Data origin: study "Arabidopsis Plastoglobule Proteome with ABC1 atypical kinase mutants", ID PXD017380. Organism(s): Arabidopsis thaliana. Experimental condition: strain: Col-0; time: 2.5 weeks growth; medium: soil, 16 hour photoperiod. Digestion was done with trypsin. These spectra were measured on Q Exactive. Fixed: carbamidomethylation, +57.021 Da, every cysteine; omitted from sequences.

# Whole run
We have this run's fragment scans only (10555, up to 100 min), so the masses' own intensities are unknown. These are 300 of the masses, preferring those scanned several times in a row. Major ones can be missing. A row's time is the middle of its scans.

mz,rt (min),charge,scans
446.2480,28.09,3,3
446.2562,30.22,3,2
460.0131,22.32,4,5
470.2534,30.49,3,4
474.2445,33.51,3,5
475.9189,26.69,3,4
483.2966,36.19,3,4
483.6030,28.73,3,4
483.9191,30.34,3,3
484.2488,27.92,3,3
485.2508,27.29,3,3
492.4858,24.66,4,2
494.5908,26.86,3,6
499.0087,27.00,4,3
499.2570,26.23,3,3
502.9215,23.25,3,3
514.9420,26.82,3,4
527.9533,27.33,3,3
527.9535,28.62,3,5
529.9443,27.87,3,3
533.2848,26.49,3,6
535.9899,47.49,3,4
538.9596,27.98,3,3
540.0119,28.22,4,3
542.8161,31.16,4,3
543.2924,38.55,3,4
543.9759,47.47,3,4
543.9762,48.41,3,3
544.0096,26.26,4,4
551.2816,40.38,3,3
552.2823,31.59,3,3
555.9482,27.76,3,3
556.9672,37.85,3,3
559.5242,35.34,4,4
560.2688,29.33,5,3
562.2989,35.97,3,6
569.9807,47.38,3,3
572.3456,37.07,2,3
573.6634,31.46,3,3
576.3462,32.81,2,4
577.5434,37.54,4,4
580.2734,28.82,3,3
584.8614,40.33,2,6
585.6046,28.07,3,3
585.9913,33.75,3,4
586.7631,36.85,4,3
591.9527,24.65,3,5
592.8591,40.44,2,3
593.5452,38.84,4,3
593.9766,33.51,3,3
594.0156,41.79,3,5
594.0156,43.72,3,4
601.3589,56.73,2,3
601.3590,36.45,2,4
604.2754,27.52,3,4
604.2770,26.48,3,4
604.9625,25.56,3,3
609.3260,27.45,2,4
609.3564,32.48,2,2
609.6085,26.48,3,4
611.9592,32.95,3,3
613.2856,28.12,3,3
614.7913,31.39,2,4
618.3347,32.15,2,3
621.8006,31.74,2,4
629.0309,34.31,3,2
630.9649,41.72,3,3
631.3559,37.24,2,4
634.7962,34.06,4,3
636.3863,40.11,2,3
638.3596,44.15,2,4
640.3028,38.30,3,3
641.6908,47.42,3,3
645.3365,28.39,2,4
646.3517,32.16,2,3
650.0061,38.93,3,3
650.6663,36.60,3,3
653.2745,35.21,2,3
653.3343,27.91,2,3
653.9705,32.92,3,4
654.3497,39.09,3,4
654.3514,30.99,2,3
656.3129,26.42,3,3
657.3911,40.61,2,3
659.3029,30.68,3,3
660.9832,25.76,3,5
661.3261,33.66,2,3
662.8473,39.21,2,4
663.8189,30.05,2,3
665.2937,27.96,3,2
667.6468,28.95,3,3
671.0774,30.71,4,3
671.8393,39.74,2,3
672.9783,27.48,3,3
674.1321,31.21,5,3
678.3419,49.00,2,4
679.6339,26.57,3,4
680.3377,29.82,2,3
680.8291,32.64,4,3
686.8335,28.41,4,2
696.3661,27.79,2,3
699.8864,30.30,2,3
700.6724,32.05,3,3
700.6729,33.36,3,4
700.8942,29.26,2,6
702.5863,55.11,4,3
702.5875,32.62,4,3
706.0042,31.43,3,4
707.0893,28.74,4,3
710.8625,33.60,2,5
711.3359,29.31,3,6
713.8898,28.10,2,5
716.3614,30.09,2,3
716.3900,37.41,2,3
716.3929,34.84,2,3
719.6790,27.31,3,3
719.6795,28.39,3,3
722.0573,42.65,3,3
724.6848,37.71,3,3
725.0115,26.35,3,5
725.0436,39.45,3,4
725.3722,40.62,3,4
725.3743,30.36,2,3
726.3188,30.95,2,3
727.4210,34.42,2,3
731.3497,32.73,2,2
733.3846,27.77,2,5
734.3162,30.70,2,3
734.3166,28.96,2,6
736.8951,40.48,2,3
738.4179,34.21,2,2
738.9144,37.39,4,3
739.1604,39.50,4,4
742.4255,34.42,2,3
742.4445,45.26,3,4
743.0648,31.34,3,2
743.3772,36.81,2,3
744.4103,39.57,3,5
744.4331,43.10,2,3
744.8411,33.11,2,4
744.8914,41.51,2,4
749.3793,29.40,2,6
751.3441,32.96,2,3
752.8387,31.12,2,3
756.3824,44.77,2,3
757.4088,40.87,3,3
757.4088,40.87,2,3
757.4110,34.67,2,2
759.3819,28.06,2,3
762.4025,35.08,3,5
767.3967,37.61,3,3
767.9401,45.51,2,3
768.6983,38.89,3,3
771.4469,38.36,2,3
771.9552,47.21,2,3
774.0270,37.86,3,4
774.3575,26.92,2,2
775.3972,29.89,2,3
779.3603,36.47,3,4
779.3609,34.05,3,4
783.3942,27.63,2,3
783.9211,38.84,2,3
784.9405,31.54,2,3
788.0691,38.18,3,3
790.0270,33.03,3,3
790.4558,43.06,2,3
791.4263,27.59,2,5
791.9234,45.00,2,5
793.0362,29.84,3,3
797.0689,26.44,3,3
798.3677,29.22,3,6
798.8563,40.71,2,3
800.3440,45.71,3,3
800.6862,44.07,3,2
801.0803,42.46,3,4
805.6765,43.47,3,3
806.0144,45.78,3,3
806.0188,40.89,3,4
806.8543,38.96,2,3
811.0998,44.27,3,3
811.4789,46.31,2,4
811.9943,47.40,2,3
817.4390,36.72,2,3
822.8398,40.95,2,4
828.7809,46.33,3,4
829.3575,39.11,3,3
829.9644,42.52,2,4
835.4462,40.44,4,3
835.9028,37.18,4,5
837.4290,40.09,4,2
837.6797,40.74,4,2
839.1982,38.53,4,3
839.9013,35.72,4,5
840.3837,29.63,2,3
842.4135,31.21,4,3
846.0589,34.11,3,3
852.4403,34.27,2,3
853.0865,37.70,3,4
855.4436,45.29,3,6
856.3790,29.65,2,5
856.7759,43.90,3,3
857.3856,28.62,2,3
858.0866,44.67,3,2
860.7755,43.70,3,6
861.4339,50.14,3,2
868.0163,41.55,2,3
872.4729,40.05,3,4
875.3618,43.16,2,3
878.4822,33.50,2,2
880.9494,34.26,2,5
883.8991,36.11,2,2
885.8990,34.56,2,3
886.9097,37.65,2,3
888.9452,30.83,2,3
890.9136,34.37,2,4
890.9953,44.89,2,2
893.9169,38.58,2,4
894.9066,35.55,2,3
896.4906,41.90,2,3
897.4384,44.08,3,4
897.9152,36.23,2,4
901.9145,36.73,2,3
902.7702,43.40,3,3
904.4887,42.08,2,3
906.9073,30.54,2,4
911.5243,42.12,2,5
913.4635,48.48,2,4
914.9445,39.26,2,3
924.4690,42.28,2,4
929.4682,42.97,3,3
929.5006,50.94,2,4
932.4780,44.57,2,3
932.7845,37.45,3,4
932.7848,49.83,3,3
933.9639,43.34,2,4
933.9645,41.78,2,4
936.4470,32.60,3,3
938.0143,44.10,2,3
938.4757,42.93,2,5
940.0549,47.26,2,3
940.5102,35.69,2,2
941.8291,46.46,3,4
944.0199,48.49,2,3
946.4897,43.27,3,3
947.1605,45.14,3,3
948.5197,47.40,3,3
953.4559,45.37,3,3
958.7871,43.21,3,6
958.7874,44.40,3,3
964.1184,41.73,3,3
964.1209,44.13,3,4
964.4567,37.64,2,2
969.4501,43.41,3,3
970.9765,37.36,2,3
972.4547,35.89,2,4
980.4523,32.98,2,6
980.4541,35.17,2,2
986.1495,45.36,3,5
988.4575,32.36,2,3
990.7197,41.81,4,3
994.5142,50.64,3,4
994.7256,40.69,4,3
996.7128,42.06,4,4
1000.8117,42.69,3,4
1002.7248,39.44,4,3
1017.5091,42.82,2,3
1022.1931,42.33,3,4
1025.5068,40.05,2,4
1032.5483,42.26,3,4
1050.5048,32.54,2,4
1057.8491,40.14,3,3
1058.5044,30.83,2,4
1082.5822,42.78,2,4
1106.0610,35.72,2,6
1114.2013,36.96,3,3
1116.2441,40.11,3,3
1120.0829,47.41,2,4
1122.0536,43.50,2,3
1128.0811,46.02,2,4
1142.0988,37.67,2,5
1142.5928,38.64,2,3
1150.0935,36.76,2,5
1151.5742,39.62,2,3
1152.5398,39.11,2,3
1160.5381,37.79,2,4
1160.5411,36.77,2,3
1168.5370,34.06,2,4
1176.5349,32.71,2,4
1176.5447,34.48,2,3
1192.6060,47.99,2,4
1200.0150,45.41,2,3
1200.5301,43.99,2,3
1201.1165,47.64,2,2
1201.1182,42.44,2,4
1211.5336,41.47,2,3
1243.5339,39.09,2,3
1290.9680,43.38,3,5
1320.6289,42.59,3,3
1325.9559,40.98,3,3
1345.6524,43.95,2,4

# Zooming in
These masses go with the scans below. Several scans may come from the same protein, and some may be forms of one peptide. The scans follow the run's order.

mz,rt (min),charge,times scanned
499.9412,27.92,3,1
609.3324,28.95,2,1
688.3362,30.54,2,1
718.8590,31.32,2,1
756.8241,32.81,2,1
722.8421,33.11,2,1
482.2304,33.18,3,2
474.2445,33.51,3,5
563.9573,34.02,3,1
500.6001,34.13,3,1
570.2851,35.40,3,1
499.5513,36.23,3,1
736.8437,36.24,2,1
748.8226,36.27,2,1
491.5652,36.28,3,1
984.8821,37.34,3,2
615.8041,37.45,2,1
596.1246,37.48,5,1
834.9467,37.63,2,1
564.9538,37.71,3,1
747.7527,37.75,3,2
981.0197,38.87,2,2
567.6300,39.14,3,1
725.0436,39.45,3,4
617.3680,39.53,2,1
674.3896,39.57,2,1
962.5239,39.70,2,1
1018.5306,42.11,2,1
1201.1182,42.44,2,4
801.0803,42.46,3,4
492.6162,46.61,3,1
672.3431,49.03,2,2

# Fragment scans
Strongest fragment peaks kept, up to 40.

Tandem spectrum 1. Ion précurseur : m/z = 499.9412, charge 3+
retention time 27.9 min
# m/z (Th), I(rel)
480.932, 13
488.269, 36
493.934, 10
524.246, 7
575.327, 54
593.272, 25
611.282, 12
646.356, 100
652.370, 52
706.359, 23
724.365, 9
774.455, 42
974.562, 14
Matched peaks: 575.327 [y5], 646.356 [y6 +A], 774.455 [y7 +K], 974.562 [y9 +SI], 652.370 [y12 2+ +SLE], 480.932 [y13 3+ +H], 524.246 [b5], 611.282 [b6 +S], 724.365 [b7 +I], 593.272 [b6-H2O], 706.359 [b7-H2O], 493.934 [parent-H2O 3+]
Matches:
- GHSLESIKASIEAR	90%

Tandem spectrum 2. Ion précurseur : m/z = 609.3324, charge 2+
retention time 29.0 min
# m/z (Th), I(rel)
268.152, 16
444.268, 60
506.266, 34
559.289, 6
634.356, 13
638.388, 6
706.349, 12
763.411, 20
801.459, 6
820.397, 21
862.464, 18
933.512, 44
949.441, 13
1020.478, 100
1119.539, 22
Matched peaks: 506.266 [y4], 634.356 [y5 +K], 763.411 [y6 +E], 862.464 [y7 +V], 933.512 [y8 +A]
Matches:
- NGIAVEKPIYN	99%

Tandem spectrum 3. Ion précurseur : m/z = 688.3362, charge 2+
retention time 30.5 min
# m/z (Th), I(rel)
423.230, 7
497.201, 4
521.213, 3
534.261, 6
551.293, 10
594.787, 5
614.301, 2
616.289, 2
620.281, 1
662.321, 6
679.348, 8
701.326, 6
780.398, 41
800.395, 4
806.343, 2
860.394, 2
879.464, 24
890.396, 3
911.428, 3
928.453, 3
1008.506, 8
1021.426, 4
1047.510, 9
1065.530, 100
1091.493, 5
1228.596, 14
Matched peaks: 423.230 [y3 +M(+31.99)LK], 551.293 [y4 +Q], 679.348 [y5 +Q], 780.398 [y6 +T], 879.464 [y7 +V], 1008.506 [y8 +E], 1065.530 [y9 +G], 1228.596 [y10 +Y], 497.201 [b4], 534.261 [y4-NH3], 662.321 [y5-NH3], 1047.510 [y9-H2O]
Matches:
- FYGEVTQQM(+31.99)LK	85%
- other	15%

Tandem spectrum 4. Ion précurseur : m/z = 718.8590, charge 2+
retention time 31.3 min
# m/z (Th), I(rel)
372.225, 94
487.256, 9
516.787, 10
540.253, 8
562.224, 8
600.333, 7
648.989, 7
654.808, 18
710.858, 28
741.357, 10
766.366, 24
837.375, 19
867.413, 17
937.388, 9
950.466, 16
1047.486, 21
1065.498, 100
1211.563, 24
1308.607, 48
Matched peaks: no ion series assigned
Matches: no reliable match

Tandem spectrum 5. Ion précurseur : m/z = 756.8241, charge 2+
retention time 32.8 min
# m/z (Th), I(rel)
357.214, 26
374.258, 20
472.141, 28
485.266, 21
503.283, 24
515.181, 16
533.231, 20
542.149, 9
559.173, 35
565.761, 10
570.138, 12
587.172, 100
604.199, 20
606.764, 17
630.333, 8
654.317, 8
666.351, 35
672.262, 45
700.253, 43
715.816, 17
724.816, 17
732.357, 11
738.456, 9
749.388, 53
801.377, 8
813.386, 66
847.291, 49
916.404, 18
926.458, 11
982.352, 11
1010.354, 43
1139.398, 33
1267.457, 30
Matched peaks: 503.283 [y4], 666.351 [y5 +Y], 813.386 [y6 +M(+15.99)], 926.458 [y7 +L], 472.141 [b4], 587.172 [b5 +D], 700.253 [b6 +L], 847.291 [b7 +M(+15.99)], 1010.354 [b8 +Y], 1139.398 [b9 +E], 1267.457 [b10 +Q], 357.214 [y3-NH3], 749.388 [y6-CH4SO], 570.138 [b5-NH3], 559.173 [a5], 672.262 [a6], 724.816 [parent-CH4SO 2+]
Matches:
- ANDFDLM(+15.99)YEQVK, carrying an aluminium ion in place of three protons (+23.958 Da) at an undetermined site	90%

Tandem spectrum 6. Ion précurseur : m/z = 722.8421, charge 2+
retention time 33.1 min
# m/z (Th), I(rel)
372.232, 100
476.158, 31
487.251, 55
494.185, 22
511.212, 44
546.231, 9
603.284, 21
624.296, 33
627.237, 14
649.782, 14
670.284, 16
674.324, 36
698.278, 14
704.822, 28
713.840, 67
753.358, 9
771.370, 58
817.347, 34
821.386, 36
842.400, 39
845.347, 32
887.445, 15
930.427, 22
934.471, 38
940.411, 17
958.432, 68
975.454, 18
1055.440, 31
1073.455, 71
Matched peaks: 511.212 [y4], 624.296 [y5 +I], 771.370 [y6 +F], 842.400 [y7 +A], 603.284 [b5], 674.324 [b6 +A], 821.386 [b7 +F], 934.471 [b8 +I], 1073.455 [b9 +D(+23.96)], 649.782 [b11 2+ +PQ], 494.185 [y4-NH3], 753.358 [y6-H2O], 940.411 [y8-NH3], 1055.440 [b9-H2O], 713.840 [parent-H2O 2+]
Matches:
- KPDFDAFIDPQK and an aluminium ion in place of three protons (+23.958 Da), position not fixed by the fragments	90%

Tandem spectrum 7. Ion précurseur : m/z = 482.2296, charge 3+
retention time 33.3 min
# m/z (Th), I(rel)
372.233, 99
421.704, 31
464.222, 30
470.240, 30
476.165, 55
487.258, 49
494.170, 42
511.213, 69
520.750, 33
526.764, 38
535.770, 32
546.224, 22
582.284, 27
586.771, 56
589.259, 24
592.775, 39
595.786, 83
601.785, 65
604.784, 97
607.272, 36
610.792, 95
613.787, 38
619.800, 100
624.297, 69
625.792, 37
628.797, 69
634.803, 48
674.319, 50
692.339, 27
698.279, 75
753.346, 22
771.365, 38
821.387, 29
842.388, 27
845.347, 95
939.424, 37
Matched peaks: 511.213 [y4], 624.297 [y5 +I], 771.365 [y6 +F], 421.704 [y7 2+ +A], 674.319 [b6], 821.387 [b7 +F], 607.272 [y5-NH3], 753.346 [y6-H2O], 939.424 [y8-H2O], 470.240 [b4-H2O], 546.224 [internal PDFDA]
Matches:
- KPDFDAFIDPQK with an aluminium ion in place of three protons (+23.958 Da); the site is not settled	40%
- other	60%

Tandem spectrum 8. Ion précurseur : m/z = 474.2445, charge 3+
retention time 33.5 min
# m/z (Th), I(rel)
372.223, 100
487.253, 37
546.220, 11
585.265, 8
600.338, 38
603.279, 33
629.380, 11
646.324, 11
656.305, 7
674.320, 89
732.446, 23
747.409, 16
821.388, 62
Compared with scan 6, the neutral mass is about 23.96 Da lighter. Shared peaks include that scan's b5, b6 and b7. Shifted by that mass: scan 6's y4 to 487.253, y5 to 600.338, y6 to 747.409.
Matched peaks: 372.223 [y3 +PQK], 487.253 [y4 +D], 600.338 [y5 +I], 747.409 [y6 +F], 603.279 [b5], 674.320 [b6 +A], 821.388 [b7 +F], 585.265 [b5-H2O], 656.305 [b6-H2O], 646.324 [a6], 546.220 [internal PDFDA]
Matches:
- KPDFDAFIDPQK	90%

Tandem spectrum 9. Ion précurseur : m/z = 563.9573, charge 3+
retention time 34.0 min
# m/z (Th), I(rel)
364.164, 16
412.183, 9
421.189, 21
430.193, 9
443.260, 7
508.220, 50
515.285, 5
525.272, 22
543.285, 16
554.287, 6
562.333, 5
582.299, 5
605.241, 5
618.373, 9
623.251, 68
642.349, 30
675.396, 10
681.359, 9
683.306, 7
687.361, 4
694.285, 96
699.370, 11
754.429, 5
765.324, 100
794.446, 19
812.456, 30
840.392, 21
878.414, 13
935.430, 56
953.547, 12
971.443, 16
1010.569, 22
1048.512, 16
Matched peaks: 364.164 [y3 +CGK], 421.189 [y4 +G], 508.220 [y5 +S], 623.251 [y6 +D], 694.285 [y7 +A], 765.324 [y8 +A], 878.414 [y9 +L], 935.430 [y10 +G], 1048.512 [y11 +I], 681.359 [y14 2+ +TIV], 430.193 [b4], 543.285 [b5 +I], 642.349 [b6 +V], 812.456 [b8 +IG], 605.241 [y6-H2O], 412.183 [b4-H2O], 525.272 [b5-H2O], 794.446 [b8-H2O], 515.285 [a5]
Matches:
- AQETIVIGLAADSGCGK	99%

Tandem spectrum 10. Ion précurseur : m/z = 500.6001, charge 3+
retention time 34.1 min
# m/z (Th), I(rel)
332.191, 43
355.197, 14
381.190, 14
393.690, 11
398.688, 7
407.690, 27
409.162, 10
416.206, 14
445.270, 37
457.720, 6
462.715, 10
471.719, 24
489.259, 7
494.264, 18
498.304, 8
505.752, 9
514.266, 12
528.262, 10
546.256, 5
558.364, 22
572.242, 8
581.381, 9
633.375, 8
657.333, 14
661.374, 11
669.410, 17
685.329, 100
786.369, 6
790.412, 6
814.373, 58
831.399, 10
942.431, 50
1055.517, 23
Matched peaks: 332.191 [y3 +ANK], 558.364 [y5 +LI], 498.304 [b4], 661.374 [b5 +Y], 814.373 [b6 +E(+23.96)], 407.690 [b6 2+], 942.431 [b7 +Q], 471.719 [b7 2+], 1055.517 [b8 +L], 528.262 [b8 2+], 398.688 [b6-H2O 2+], 462.715 [b7-H2O 2+], 633.375 [a5]
Matches:
- IRDLYEQLIANK plus an aluminium ion in place of three protons (+23.958 Da), site not determined	90%

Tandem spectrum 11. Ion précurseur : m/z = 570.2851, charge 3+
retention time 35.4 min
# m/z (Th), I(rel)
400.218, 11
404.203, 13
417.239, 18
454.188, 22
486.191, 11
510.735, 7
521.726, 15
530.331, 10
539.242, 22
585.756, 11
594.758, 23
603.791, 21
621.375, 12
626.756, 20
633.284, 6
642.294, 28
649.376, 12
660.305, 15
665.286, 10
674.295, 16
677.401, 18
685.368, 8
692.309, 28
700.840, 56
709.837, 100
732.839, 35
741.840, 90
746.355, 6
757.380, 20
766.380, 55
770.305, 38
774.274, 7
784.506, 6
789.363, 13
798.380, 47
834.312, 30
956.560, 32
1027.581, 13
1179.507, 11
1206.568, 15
Matched peaks: 834.312 [y6], 486.191 [y7 2+ +H], 692.309 [y11 2+], 741.840 [y12 2+ +V], 798.380 [y13 2+ +L], 454.188 [y7-CH4SO 2+], 626.756 [y10-H2O 2+], 660.305 [y11-CH4SO 2+], 732.839 [y12-H2O 2+], 789.363 [y13-H2O 2+]
Matches:
- ILVIEGLHPM(+15.99)FDER with an aluminium ion in place of three protons (+23.958 Da); the site is not settled	35%
- other	65%

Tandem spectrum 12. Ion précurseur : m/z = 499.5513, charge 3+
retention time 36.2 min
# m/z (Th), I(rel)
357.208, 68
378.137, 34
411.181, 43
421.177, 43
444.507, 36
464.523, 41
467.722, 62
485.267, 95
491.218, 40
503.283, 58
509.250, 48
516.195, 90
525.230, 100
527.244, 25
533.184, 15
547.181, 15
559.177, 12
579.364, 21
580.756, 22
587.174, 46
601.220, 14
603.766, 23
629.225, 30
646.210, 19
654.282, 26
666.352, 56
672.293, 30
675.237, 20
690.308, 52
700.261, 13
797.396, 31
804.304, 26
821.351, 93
Matched peaks: 503.283 [y4], 666.352 [y5 +Y], 797.396 [y6 +M], 587.174 [b5], 700.261 [b6 +L], 559.177 [a5], 421.177 [internal YEQ]
Matches:
- ANDFDLMYEQVK with an aluminium ion in place of three protons (+23.958 Da); the site is not settled	40%
- other	60%

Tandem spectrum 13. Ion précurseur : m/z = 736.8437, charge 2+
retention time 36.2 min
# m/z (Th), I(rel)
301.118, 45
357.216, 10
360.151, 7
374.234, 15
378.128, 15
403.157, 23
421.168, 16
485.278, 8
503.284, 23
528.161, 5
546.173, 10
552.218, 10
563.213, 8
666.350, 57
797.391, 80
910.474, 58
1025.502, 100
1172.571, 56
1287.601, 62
Matched peaks: 503.284 [y4], 666.350 [y5 +Y], 797.391 [y6 +M], 910.474 [y7 +L], 1025.502 [y8 +D], 1172.571 [y9 +F], 1287.601 [y10 +D], 301.118 [b3 +AND], 563.213 [b5 +FD], 357.216 [y3-NH3], 485.278 [y4-H2O], 552.218 [internal MYEQ]
Matches:
- ANDFDLMYEQVK	99%

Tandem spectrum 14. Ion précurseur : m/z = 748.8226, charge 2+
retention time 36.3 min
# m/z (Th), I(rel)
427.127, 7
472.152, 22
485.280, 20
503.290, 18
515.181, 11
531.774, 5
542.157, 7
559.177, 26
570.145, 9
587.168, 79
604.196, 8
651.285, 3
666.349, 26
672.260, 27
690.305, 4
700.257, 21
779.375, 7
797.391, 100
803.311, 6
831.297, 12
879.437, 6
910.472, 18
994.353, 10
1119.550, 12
Matched peaks: 503.290 [y4], 666.349 [y5 +Y], 797.391 [y6 +M], 910.472 [y7 +L], 472.152 [b4], 587.168 [b5 +D], 700.257 [b6 +L], 831.297 [b7 +M], 994.353 [b8 +Y], 485.280 [y4-H2O], 779.375 [y6-H2O], 570.145 [b5-NH3], 559.177 [a5], 672.260 [a6]
Matches:
- ANDFDLMYEQVK, carrying an aluminium ion in place of three protons (+23.958 Da) at an undetermined site	40%
- other	60%

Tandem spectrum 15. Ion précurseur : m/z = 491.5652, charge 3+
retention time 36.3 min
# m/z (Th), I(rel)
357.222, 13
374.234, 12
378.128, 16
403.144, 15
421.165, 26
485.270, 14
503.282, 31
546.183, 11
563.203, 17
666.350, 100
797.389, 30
Same neutral mass as scan 13, at another charge and at about the same time. Shared peaks include that scan's b5, y4, y5 and y6.
Matched peaks: 374.234 [y3 +QVK], 503.282 [y4 +E], 666.350 [y5 +Y], 797.389 [y6 +M], 563.203 [b5], 485.270 [y4-H2O], 546.183 [b5-NH3], 378.128 [internal DFD]
Matches:
- ANDFDLMYEQVK	90%

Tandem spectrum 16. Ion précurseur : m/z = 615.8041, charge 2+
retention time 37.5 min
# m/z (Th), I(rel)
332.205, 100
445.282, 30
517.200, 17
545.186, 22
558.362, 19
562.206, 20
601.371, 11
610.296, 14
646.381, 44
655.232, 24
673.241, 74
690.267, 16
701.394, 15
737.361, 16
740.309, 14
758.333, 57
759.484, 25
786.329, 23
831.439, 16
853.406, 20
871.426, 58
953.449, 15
Matched peaks: 445.282 [y4], 558.362 [y5 +L], 545.186 [b4], 673.241 [b5 +Q], 786.329 [b6 +L], 655.232 [b5-H2O], 758.333 [a6]
Matches:
- DLYEQLIANK and an aluminium ion in place of three protons (+23.958 Da), position not fixed by the fragments	40%
- other	60%

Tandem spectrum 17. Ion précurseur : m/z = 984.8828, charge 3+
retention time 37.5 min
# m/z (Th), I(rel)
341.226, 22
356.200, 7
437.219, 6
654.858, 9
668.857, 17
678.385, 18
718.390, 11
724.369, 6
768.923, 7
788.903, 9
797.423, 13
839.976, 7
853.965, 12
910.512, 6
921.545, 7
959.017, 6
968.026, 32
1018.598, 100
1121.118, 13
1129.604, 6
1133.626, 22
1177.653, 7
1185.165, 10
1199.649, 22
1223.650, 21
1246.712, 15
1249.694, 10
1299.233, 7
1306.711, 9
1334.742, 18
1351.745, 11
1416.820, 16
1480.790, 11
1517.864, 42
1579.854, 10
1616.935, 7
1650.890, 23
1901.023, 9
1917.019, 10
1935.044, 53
Matched peaks: 921.545 [y8], 1018.598 [y9 +P], 1133.626 [y10 +D], 1246.712 [y11 +L], 1416.820 [y13 +GL], 1517.864 [y14 +T], 1616.935 [y15 +V], 1121.118 [y20 2+], 1185.165 [y21 2+ +K], 1249.694 [y22 2+ +E], 1299.233 [y23 2+ +V], 1334.742 [y24 2+ +A], 1199.649 [b11], 668.857 [b12 2+ +H], 718.390 [b13 2+ +V], 768.923 [b14 2+ +T], 797.423 [b15 2+ +G], 853.965 [b16 2+ +L], 910.512 [b17 2+ +L], 1935.044 [b18 +D], 968.026 [b18 2+], 1129.604 [b21 2+ +PPE], 1306.711 [b24 2+ +LIQ], 1917.019 [b18-H2O], 959.017 [b18-H2O 2+], 678.385 [internal PPELIQ]
Matches:
- NGIAVEKPIYNHVTGLLDPPELIQPPK	99%

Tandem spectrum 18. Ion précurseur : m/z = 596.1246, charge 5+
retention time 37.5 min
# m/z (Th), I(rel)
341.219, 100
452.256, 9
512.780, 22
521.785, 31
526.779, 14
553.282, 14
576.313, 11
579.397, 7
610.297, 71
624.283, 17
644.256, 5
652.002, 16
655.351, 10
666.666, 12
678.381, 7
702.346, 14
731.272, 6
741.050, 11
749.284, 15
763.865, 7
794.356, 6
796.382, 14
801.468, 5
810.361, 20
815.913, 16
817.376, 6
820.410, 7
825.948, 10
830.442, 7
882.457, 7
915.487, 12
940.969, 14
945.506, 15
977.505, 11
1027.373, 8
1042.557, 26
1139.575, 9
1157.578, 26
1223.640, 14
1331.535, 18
Matched peaks: 341.219 [y3 +PPK], 945.506 [y8], 1042.557 [y9 +P], 521.785 [y9 2+], 1157.578 [y10 +D], 452.256 [y4-NH3], 830.442 [y7-H2O], 512.780 [y9-H2O 2+], 1139.575 [y10-H2O], 702.346 [internal PPE(+23.96)LIQ]
Matches:
- NGIAVEKPIYNHVTGLLDPPELIQPPK, carrying an aluminium ion in place of three protons (+23.958 Da) at an undetermined site	40%
- other	60%

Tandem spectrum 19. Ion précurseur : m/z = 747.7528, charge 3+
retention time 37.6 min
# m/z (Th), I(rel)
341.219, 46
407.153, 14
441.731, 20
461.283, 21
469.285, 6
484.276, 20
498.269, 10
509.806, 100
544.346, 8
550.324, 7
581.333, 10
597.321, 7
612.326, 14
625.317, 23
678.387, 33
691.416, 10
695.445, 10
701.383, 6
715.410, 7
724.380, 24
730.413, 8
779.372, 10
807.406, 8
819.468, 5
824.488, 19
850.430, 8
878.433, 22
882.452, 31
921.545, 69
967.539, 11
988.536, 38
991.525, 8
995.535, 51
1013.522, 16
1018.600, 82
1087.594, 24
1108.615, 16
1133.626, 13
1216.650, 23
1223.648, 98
Compared with scan 17, the neutral mass is about 711.39 Da lighter. Shared peaks include scan 17's y8, y9 and y10. Shifted by that mass, divided by the ion's charge: scan 17's b15 2+ to 441.731 (b8 2+ here), b16 2+ to 498.269 (b9 2+ here), b18 to 1223.648 (b11 here), b18 2+ to 612.326 (b11 2+ here).
Matched peaks: 341.219 [y3 +PPK], 469.285 [y4 +Q], 695.445 [y6 +LI], 824.488 [y7 +E], 921.545 [y8 +P], 1018.600 [y9 +P], 509.806 [y9 2+], 1133.626 [y10 +D], 625.317 [b5], 724.380 [b6 +V], 882.452 [b8 +TG], 441.731 [b8 2+], 995.535 [b9 +L], 498.269 [b9 2+], 1108.615 [b10 +L], 1223.648 [b11 +D], 612.326 [b11 2+], 807.406 [b7-H2O], 597.321 [a5], 967.539 [a9], 484.276 [internal ELIQ], 550.324 [internal PPELI], 581.333 [internal PELIQ], 678.387 [internal PPELIQ]
Matches:
- PIYNHVTGLLDPPELIQPPK	99%

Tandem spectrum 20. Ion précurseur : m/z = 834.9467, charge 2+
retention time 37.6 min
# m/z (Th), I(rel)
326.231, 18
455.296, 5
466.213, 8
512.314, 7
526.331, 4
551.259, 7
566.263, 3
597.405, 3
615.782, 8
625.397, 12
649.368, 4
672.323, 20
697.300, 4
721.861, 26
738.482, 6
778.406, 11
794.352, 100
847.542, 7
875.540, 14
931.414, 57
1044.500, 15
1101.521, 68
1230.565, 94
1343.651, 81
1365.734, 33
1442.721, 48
Matched peaks: 566.263 [y4], 697.300 [y5 +M], 794.352 [y6 +P], 931.414 [y7 +H], 466.213 [y7 2+], 1044.500 [y8 +L], 1101.521 [y9 +G], 551.259 [y9 2+], 1230.565 [y10 +E], 615.782 [y10 2+], 1343.651 [y11 +I], 672.323 [y11 2+], 1442.721 [y12 +V], 721.861 [y12 2+], 778.406 [y13 2+ +L], 625.397 [b6], 738.482 [b7 +L], 875.540 [b8 +H], 1365.734 [b12], 597.405 [a6], 847.542 [a8]
Matches:
- ILVIEGLHPMFDER	99%

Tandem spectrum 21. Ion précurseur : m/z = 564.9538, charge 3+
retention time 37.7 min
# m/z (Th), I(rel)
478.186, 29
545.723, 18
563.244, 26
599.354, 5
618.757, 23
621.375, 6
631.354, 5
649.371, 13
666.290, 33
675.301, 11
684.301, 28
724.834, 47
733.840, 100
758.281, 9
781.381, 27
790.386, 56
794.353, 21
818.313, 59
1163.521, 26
Matched peaks: 818.313 [y6], 478.186 [y7 2+ +H], 563.244 [y9 2+ +GL], 684.301 [y11 2+ +IE], 733.840 [y12 2+ +V], 790.386 [y13 2+ +L], 618.757 [y10-H2O 2+], 675.301 [y11-H2O 2+], 724.834 [y12-H2O 2+], 781.381 [y13-H2O 2+]
Matches:
- ILVIEGLHPMFDER + an aluminium ion in place of three protons (+23.958 Da) (site open)	40%
- other	60%

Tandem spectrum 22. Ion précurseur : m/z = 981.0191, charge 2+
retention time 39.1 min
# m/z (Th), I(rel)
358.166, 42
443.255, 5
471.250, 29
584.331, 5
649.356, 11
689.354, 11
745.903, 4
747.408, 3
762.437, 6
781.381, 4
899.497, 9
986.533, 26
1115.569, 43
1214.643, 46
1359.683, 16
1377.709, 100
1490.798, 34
Matched peaks: 649.356 [y6], 762.437 [y7 +L], 899.497 [y8 +H], 986.533 [y9 +S], 1115.569 [y10 +E], 1214.643 [y11 +V], 1377.709 [y12 +Y], 689.354 [y12 2+], 1490.798 [y13 +I], 745.903 [y13 2+], 358.166 [b3 +LDE], 471.250 [b4 +L], 584.331 [b5 +I], 747.408 [b6 +Y], 1359.683 [y12-H2O], 443.255 [a4]
Matches:
- LDELIYVESHLSNLSTK	99%

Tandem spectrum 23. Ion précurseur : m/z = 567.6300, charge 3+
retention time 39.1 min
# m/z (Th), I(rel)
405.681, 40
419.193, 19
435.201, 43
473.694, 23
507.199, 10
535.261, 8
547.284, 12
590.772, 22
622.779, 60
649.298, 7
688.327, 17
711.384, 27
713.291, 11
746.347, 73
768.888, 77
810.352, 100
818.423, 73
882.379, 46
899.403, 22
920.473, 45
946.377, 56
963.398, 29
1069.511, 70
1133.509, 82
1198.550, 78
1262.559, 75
Against scan 20, the neutral mass is about 31.99 Da heavier. Moved by the same mass, divided by the ion's charge: scan 20's y7 to 963.398, y9 to 1133.509, y10 to 1262.559, y11 2+ to 688.327.
Matched peaks: 419.193 [y3 +DER], 713.291 [y5 +M(+15.99)F], 810.352 [y6 +P], 405.681 [y6 2+], 963.398 [y7 +H(+15.99)], 1133.509 [y9 +GL], 1262.559 [y10 +E], 688.327 [y11 2+ +I], 649.298 [y5-CH4SO], 899.403 [y7-CH4SO], 946.377 [y7-NH3], 473.694 [y7-NH3 2+], 1069.511 [y9-CH4SO], 622.779 [y10-H2O 2+], 507.199 [internal PM(+15.99)FD]
Matches:
- ILVIEGLH(+15.99)PM(+15.99)FDER	85%
- other	15%

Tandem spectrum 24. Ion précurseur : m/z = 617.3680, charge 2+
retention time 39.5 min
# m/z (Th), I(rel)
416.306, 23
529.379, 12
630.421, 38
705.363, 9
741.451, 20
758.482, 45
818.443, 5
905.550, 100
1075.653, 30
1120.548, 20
Matched peaks: 529.379 [y5], 630.421 [y6 +T], 758.482 [y7 +Q], 905.550 [y8 +F], 1075.653 [y10 +GL], 705.363 [b7], 818.443 [b8 +I], 741.451 [y7-NH3]
Matches:
- GTGLFQTIVGLK	99%

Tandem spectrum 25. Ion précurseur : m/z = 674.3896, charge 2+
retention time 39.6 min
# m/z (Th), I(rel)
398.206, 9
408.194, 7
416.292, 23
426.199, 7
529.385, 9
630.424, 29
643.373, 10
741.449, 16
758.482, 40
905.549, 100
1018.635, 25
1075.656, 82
Compared with scan 24, this peptide measures about 114.04 Da heavier. Shared peaks include that scan's y6, y7, y8 and y10.
Matched peaks: 416.292 [y4], 630.424 [y6 +TI], 758.482 [y7 +Q], 905.549 [y8 +F], 1018.635 [y9 +L], 1075.656 [y10 +G], 741.449 [y7-NH3], 426.199 [b5-NH3]
Matches:
- NGTGLFQTIVGLK	99%

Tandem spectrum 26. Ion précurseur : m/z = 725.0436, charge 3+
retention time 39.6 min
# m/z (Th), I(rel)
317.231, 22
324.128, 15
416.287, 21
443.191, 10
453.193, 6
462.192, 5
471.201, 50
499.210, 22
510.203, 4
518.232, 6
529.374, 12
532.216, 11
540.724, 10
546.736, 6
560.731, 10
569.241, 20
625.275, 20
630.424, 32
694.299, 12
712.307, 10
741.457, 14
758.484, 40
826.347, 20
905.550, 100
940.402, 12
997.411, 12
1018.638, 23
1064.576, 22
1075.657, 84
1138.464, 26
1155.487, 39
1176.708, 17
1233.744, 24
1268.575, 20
Relative to scan 25, the neutral mass is about 825.34 Da heavier. Shared peaks include that scan's y4, y6, y7, y8, y9 and y10.
Matched peaks: 416.287 [y4], 529.374 [y5 +I], 630.424 [y6 +T], 758.484 [y7 +Q], 905.550 [y8 +F], 1018.638 [y9 +L], 1075.657 [y10 +G], 1176.708 [y11 +T], 1233.744 [y12 +G], 324.128 [b3 +HAD], 471.201 [b4 +F], 625.275 [b6 +PG], 712.307 [b7 +S], 826.347 [b8 +N], 940.402 [b9 +N], 997.411 [b10 +G], 499.210 [b10 2+], 1155.487 [b12 +TG], 1268.575 [b13 +L], 741.457 [y7-NH3], 453.193 [b4-H2O], 694.299 [b7-H2O], 462.192 [b9-NH3 2+], 540.724 [b11-H2O 2+], 1138.464 [b12-NH3], 569.241 [b12-H2O 2+]
Matches:
- HADFPGSNNGTGLFQTIVGLK	99%

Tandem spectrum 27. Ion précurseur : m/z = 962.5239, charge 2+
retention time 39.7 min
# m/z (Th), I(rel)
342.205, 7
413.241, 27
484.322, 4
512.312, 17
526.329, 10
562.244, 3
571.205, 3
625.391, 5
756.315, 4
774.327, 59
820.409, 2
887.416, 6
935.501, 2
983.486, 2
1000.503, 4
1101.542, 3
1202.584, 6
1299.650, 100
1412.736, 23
Matched peaks: 562.244 [y5], 774.327 [y7 +PD], 887.416 [y8 +I], 1000.503 [y9 +L], 1101.542 [y10 +T], 1202.584 [y11 +T], 1299.650 [y12 +P], 1412.736 [y13 +L], 413.241 [b4], 512.312 [b5 +V], 625.391 [b6 +L], 756.315 [y7-H2O], 983.486 [y9-NH3], 342.205 [internal VIE], 526.329 [internal PTTLI], 571.205 [internal PDDNE]
Matches:
- AVIEVLPTTLIPDDNEGK	99%

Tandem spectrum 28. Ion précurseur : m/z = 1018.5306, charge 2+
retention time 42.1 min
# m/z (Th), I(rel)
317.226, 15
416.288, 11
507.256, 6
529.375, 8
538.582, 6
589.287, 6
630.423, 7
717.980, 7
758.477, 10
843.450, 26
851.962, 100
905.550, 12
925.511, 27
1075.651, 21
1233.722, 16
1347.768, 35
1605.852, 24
Compared with scan 26, the neutral mass is about 137.06 Da lighter. Shared peaks include that scan's y4, y5, y6, y7, y8, y10 and y12.
Matched peaks: 416.288 [y4], 529.375 [y5 +I], 630.423 [y6 +T], 758.477 [y7 +Q], 905.550 [y8 +F], 1075.651 [y10 +GL], 1233.722 [y12 +GT], 1347.768 [y13 +N], 1605.852 [y16 +GSN], 851.962 [y17 2+ +P], 925.511 [y18 2+ +F], 843.450 [y17-NH3 2+]
Matches:
- ADFPGSNNGTGLFQTIVGLK	99%

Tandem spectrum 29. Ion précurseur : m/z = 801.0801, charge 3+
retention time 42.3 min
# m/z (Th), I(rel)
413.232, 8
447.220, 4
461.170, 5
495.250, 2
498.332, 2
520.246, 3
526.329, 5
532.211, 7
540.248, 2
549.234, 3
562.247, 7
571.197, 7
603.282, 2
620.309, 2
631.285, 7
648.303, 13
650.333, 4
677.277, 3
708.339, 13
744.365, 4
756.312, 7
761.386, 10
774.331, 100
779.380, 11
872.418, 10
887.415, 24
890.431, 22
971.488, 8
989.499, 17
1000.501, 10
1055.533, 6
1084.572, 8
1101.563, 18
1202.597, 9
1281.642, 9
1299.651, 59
Relative to scan 27, this peptide measures about 477.19 Da heavier. Recurring here: scan 27's y5, y7, y8, y9, y11 and y12. Moved by the same mass: scan 27's b4 to 890.431 (b8 here), b5 to 989.499 (b9 here).
Matched peaks: 447.220 [y4], 562.247 [y5 +D], 677.277 [y6 +D], 774.331 [y7 +P], 887.415 [y8 +I], 1000.501 [y9 +L], 1202.597 [y11 +TT], 1299.651 [y12 +P], 650.333 [y12 2+], 549.234 [b5], 648.303 [b6 +V], 761.386 [b7 +I], 890.431 [b8 +E], 989.499 [b9 +V], 1281.642 [y12-H2O], 461.170 [b4-NH3], 532.211 [b5-NH3], 744.365 [b7-NH3], 872.418 [b8-H2O], 971.488 [b9-H2O], 1084.572 [b10-H2O], 620.309 [a6], 526.329 [internal PTTLI]
Matches:
- QYADAVIEVLPTTLIPDDNEGK	99%
Further peaks fit a co-eluting peptide: QYNLDNM(+15.99)MDGFYIAPAFMDK/3 at m/z 800.69, with 540.248 [y4], 708.339 [y6], 779.380 [y7], 1055.533 [y9]

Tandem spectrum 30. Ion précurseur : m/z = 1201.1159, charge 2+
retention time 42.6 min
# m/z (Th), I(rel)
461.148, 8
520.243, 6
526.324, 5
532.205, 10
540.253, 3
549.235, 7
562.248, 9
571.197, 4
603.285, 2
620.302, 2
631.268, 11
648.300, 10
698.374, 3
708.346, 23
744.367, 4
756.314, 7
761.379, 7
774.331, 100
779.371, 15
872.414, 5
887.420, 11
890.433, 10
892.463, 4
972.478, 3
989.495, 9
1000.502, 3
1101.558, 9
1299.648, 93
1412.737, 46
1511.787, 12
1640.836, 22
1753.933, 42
The same neutral mass as scan 29, at another charge and at about the same time. The peaks in common include scan 29's b7, b8, b9, y5, y7, y8, y9 and y12.
Matched peaks: 562.248 [y5], 774.331 [y7 +PD], 887.420 [y8 +I], 1000.502 [y9 +L], 1101.558 [y10 +T], 1299.648 [y12 +PT], 1412.737 [y13 +L], 1511.787 [y14 +V], 1640.836 [y15 +E], 1753.933 [y16 +I], 549.235 [b5], 648.300 [b6 +V], 761.379 [b7 +I], 890.433 [b8 +E], 989.495 [b9 +V], 756.314 [y7-H2O], 532.205 [b5-NH3], 631.268 [b6-NH3], 744.367 [b7-NH3], 872.414 [b8-H2O], 972.478 [b9-NH3], 526.324 [internal PTTLI]
Matches:
- QYADAVIEVLPTTLIPDDNEGK	99%

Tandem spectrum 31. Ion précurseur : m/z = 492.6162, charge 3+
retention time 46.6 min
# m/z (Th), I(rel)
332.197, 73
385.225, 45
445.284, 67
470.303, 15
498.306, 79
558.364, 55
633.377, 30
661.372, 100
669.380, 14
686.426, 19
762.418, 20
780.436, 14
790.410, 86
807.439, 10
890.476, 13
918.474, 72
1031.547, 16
Compared with scan 10, the neutral mass is about 23.95 Da lighter. Shared peaks include that scan's b4, b5, y3 and y5. Shifted by that mass: scan 10's b6 to 790.410, b7 to 918.474, b8 to 1031.547.
Matched peaks: 332.197 [y3 +ANK], 445.284 [y4 +I], 558.364 [y5 +L], 686.426 [y6 +Q], 385.225 [b3 +IRD], 498.306 [b4 +L], 661.372 [b5 +Y], 790.410 [b6 +E], 918.474 [b7 +Q], 1031.547 [b8 +L], 633.377 [a5], 762.418 [a6], 890.476 [a7]
Matches:
- IRDLYEQLIANK	99%

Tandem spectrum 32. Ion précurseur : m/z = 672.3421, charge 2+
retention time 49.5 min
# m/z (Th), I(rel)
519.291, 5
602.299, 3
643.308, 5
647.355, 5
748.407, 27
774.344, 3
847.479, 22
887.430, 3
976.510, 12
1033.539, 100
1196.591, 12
Against scan 3, the neutral mass is about 31.99 Da lighter. Moved by the same mass: scan 3's y5 to 647.355, y6 to 748.407, y7 to 847.479, y8 to 976.510, y9 to 1033.539.
Matched peaks: 519.291 [y4], 647.355 [y5 +Q], 748.407 [y6 +T], 847.479 [y7 +V], 976.510 [y8 +E], 1033.539 [y9 +G], 1196.591 [y10 +Y]
Matches:
- FYGEVTQQMLK	99%

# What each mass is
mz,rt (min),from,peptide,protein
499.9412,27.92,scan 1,GHSLESIKASIEAR,At1g32060
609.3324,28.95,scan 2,NGIAVEKPIYN,At1g32060
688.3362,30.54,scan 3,FYGEVTQQM(+31.99)LK,At1g32060
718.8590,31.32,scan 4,unlabelled,-
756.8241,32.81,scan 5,"ANDFDLM(+15.99)YEQVK and an aluminium ion in place of three protons (+23.958 Da), position not fixed by the fragments",At1g32060
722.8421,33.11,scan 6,KPDFDAFIDPQK with an aluminium ion in place of three protons (+23.958 Da) (unlocalised),At1g32060
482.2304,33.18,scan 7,KPDFDAFIDPQK + an aluminium ion in place of three protons (+23.958 Da) (site open) (only a guess),"At1g32060, if the peptide is right"
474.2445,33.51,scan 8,KPDFDAFIDPQK,At1g32060
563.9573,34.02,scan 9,AQETIVIGLAADSGCGK,At1g32060
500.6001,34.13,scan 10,IRDLYEQLIANK with an aluminium ion in place of three protons (+23.958 Da) (unlocalised),At1g32060
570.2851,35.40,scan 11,ILVIEGLHPM(+15.99)FDER + an aluminium ion in place of three protons (+23.958 Da) (site open) (only a guess),"At1g32060, if the peptide is right"
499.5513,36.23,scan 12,ANDFDLMYEQVK + an aluminium ion in place of three protons (+23.958 Da) (site open) (only a guess),"At1g32060, if the peptide is right"
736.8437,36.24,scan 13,ANDFDLMYEQVK,At1g32060
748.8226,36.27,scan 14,ANDFDLMYEQVK with an aluminium ion in place of three protons (+23.958 Da); the site is not settled (only a guess),"At1g32060, if the peptide is right"
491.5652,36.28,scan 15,ANDFDLMYEQVK,At1g32060
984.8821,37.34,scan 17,NGIAVEKPIYNHVTGLLDPPELIQPPK,At1g32060
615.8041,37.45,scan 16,"DLYEQLIANK plus an aluminium ion in place of three protons (+23.958 Da), site not determined (only a guess)","At1g32060, if the peptide is right"
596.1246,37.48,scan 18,"NGIAVEKPIYNHVTGLLDPPELIQPPK, carrying an aluminium ion in place of three protons (+23.958 Da) at an undetermined site (only a guess)","At1g32060, if the peptide is right"
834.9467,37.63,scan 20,ILVIEGLHPMFDER,At1g32060
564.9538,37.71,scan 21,"ILVIEGLHPMFDER and an aluminium ion in place of three protons (+23.958 Da), position not fixed by the fragments (only a guess)","At1g32060, if the peptide is right"
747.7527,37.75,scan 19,PIYNHVTGLLDPPELIQPPK,At1g32060
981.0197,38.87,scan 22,LDELIYVESHLSNLSTK,At1g32060
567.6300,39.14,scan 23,ILVIEGLH(+15.99)PM(+15.99)FDER,At1g32060
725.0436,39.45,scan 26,HADFPGSNNGTGLFQTIVGLK,At1g32060
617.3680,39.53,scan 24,GTGLFQTIVGLK,At1g32060
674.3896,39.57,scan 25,NGTGLFQTIVGLK,At1g32060
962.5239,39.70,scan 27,AVIEVLPTTLIPDDNEGK,At1g32060
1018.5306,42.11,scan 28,ADFPGSNNGTGLFQTIVGLK,At1g32060
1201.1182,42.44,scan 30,QYADAVIEVLPTTLIPDDNEGK,At1g32060
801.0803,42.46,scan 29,QYADAVIEVLPTTLIPDDNEGK,At1g32060
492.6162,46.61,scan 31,IRDLYEQLIANK,At1g32060
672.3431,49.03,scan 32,FYGEVTQQMLK,At1g32060

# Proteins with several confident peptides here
- Scans 1, 2, 3, 5, 6, 8, 9, 10, 13, 15, 17, 19, 20, 22, 23, 24, 25, 26, 27, 28, 29, 30, 31 and 32: 17 peptides of Phosphoribulokinase, chloroplastic (At1g32060, P25697). These scans cover residues 47-63, 124-135, 139-179, 210-257 and 326-386 of its 395 residues. Scans 7, 11, 12, 14, 16, 18 and 21 may belong here too.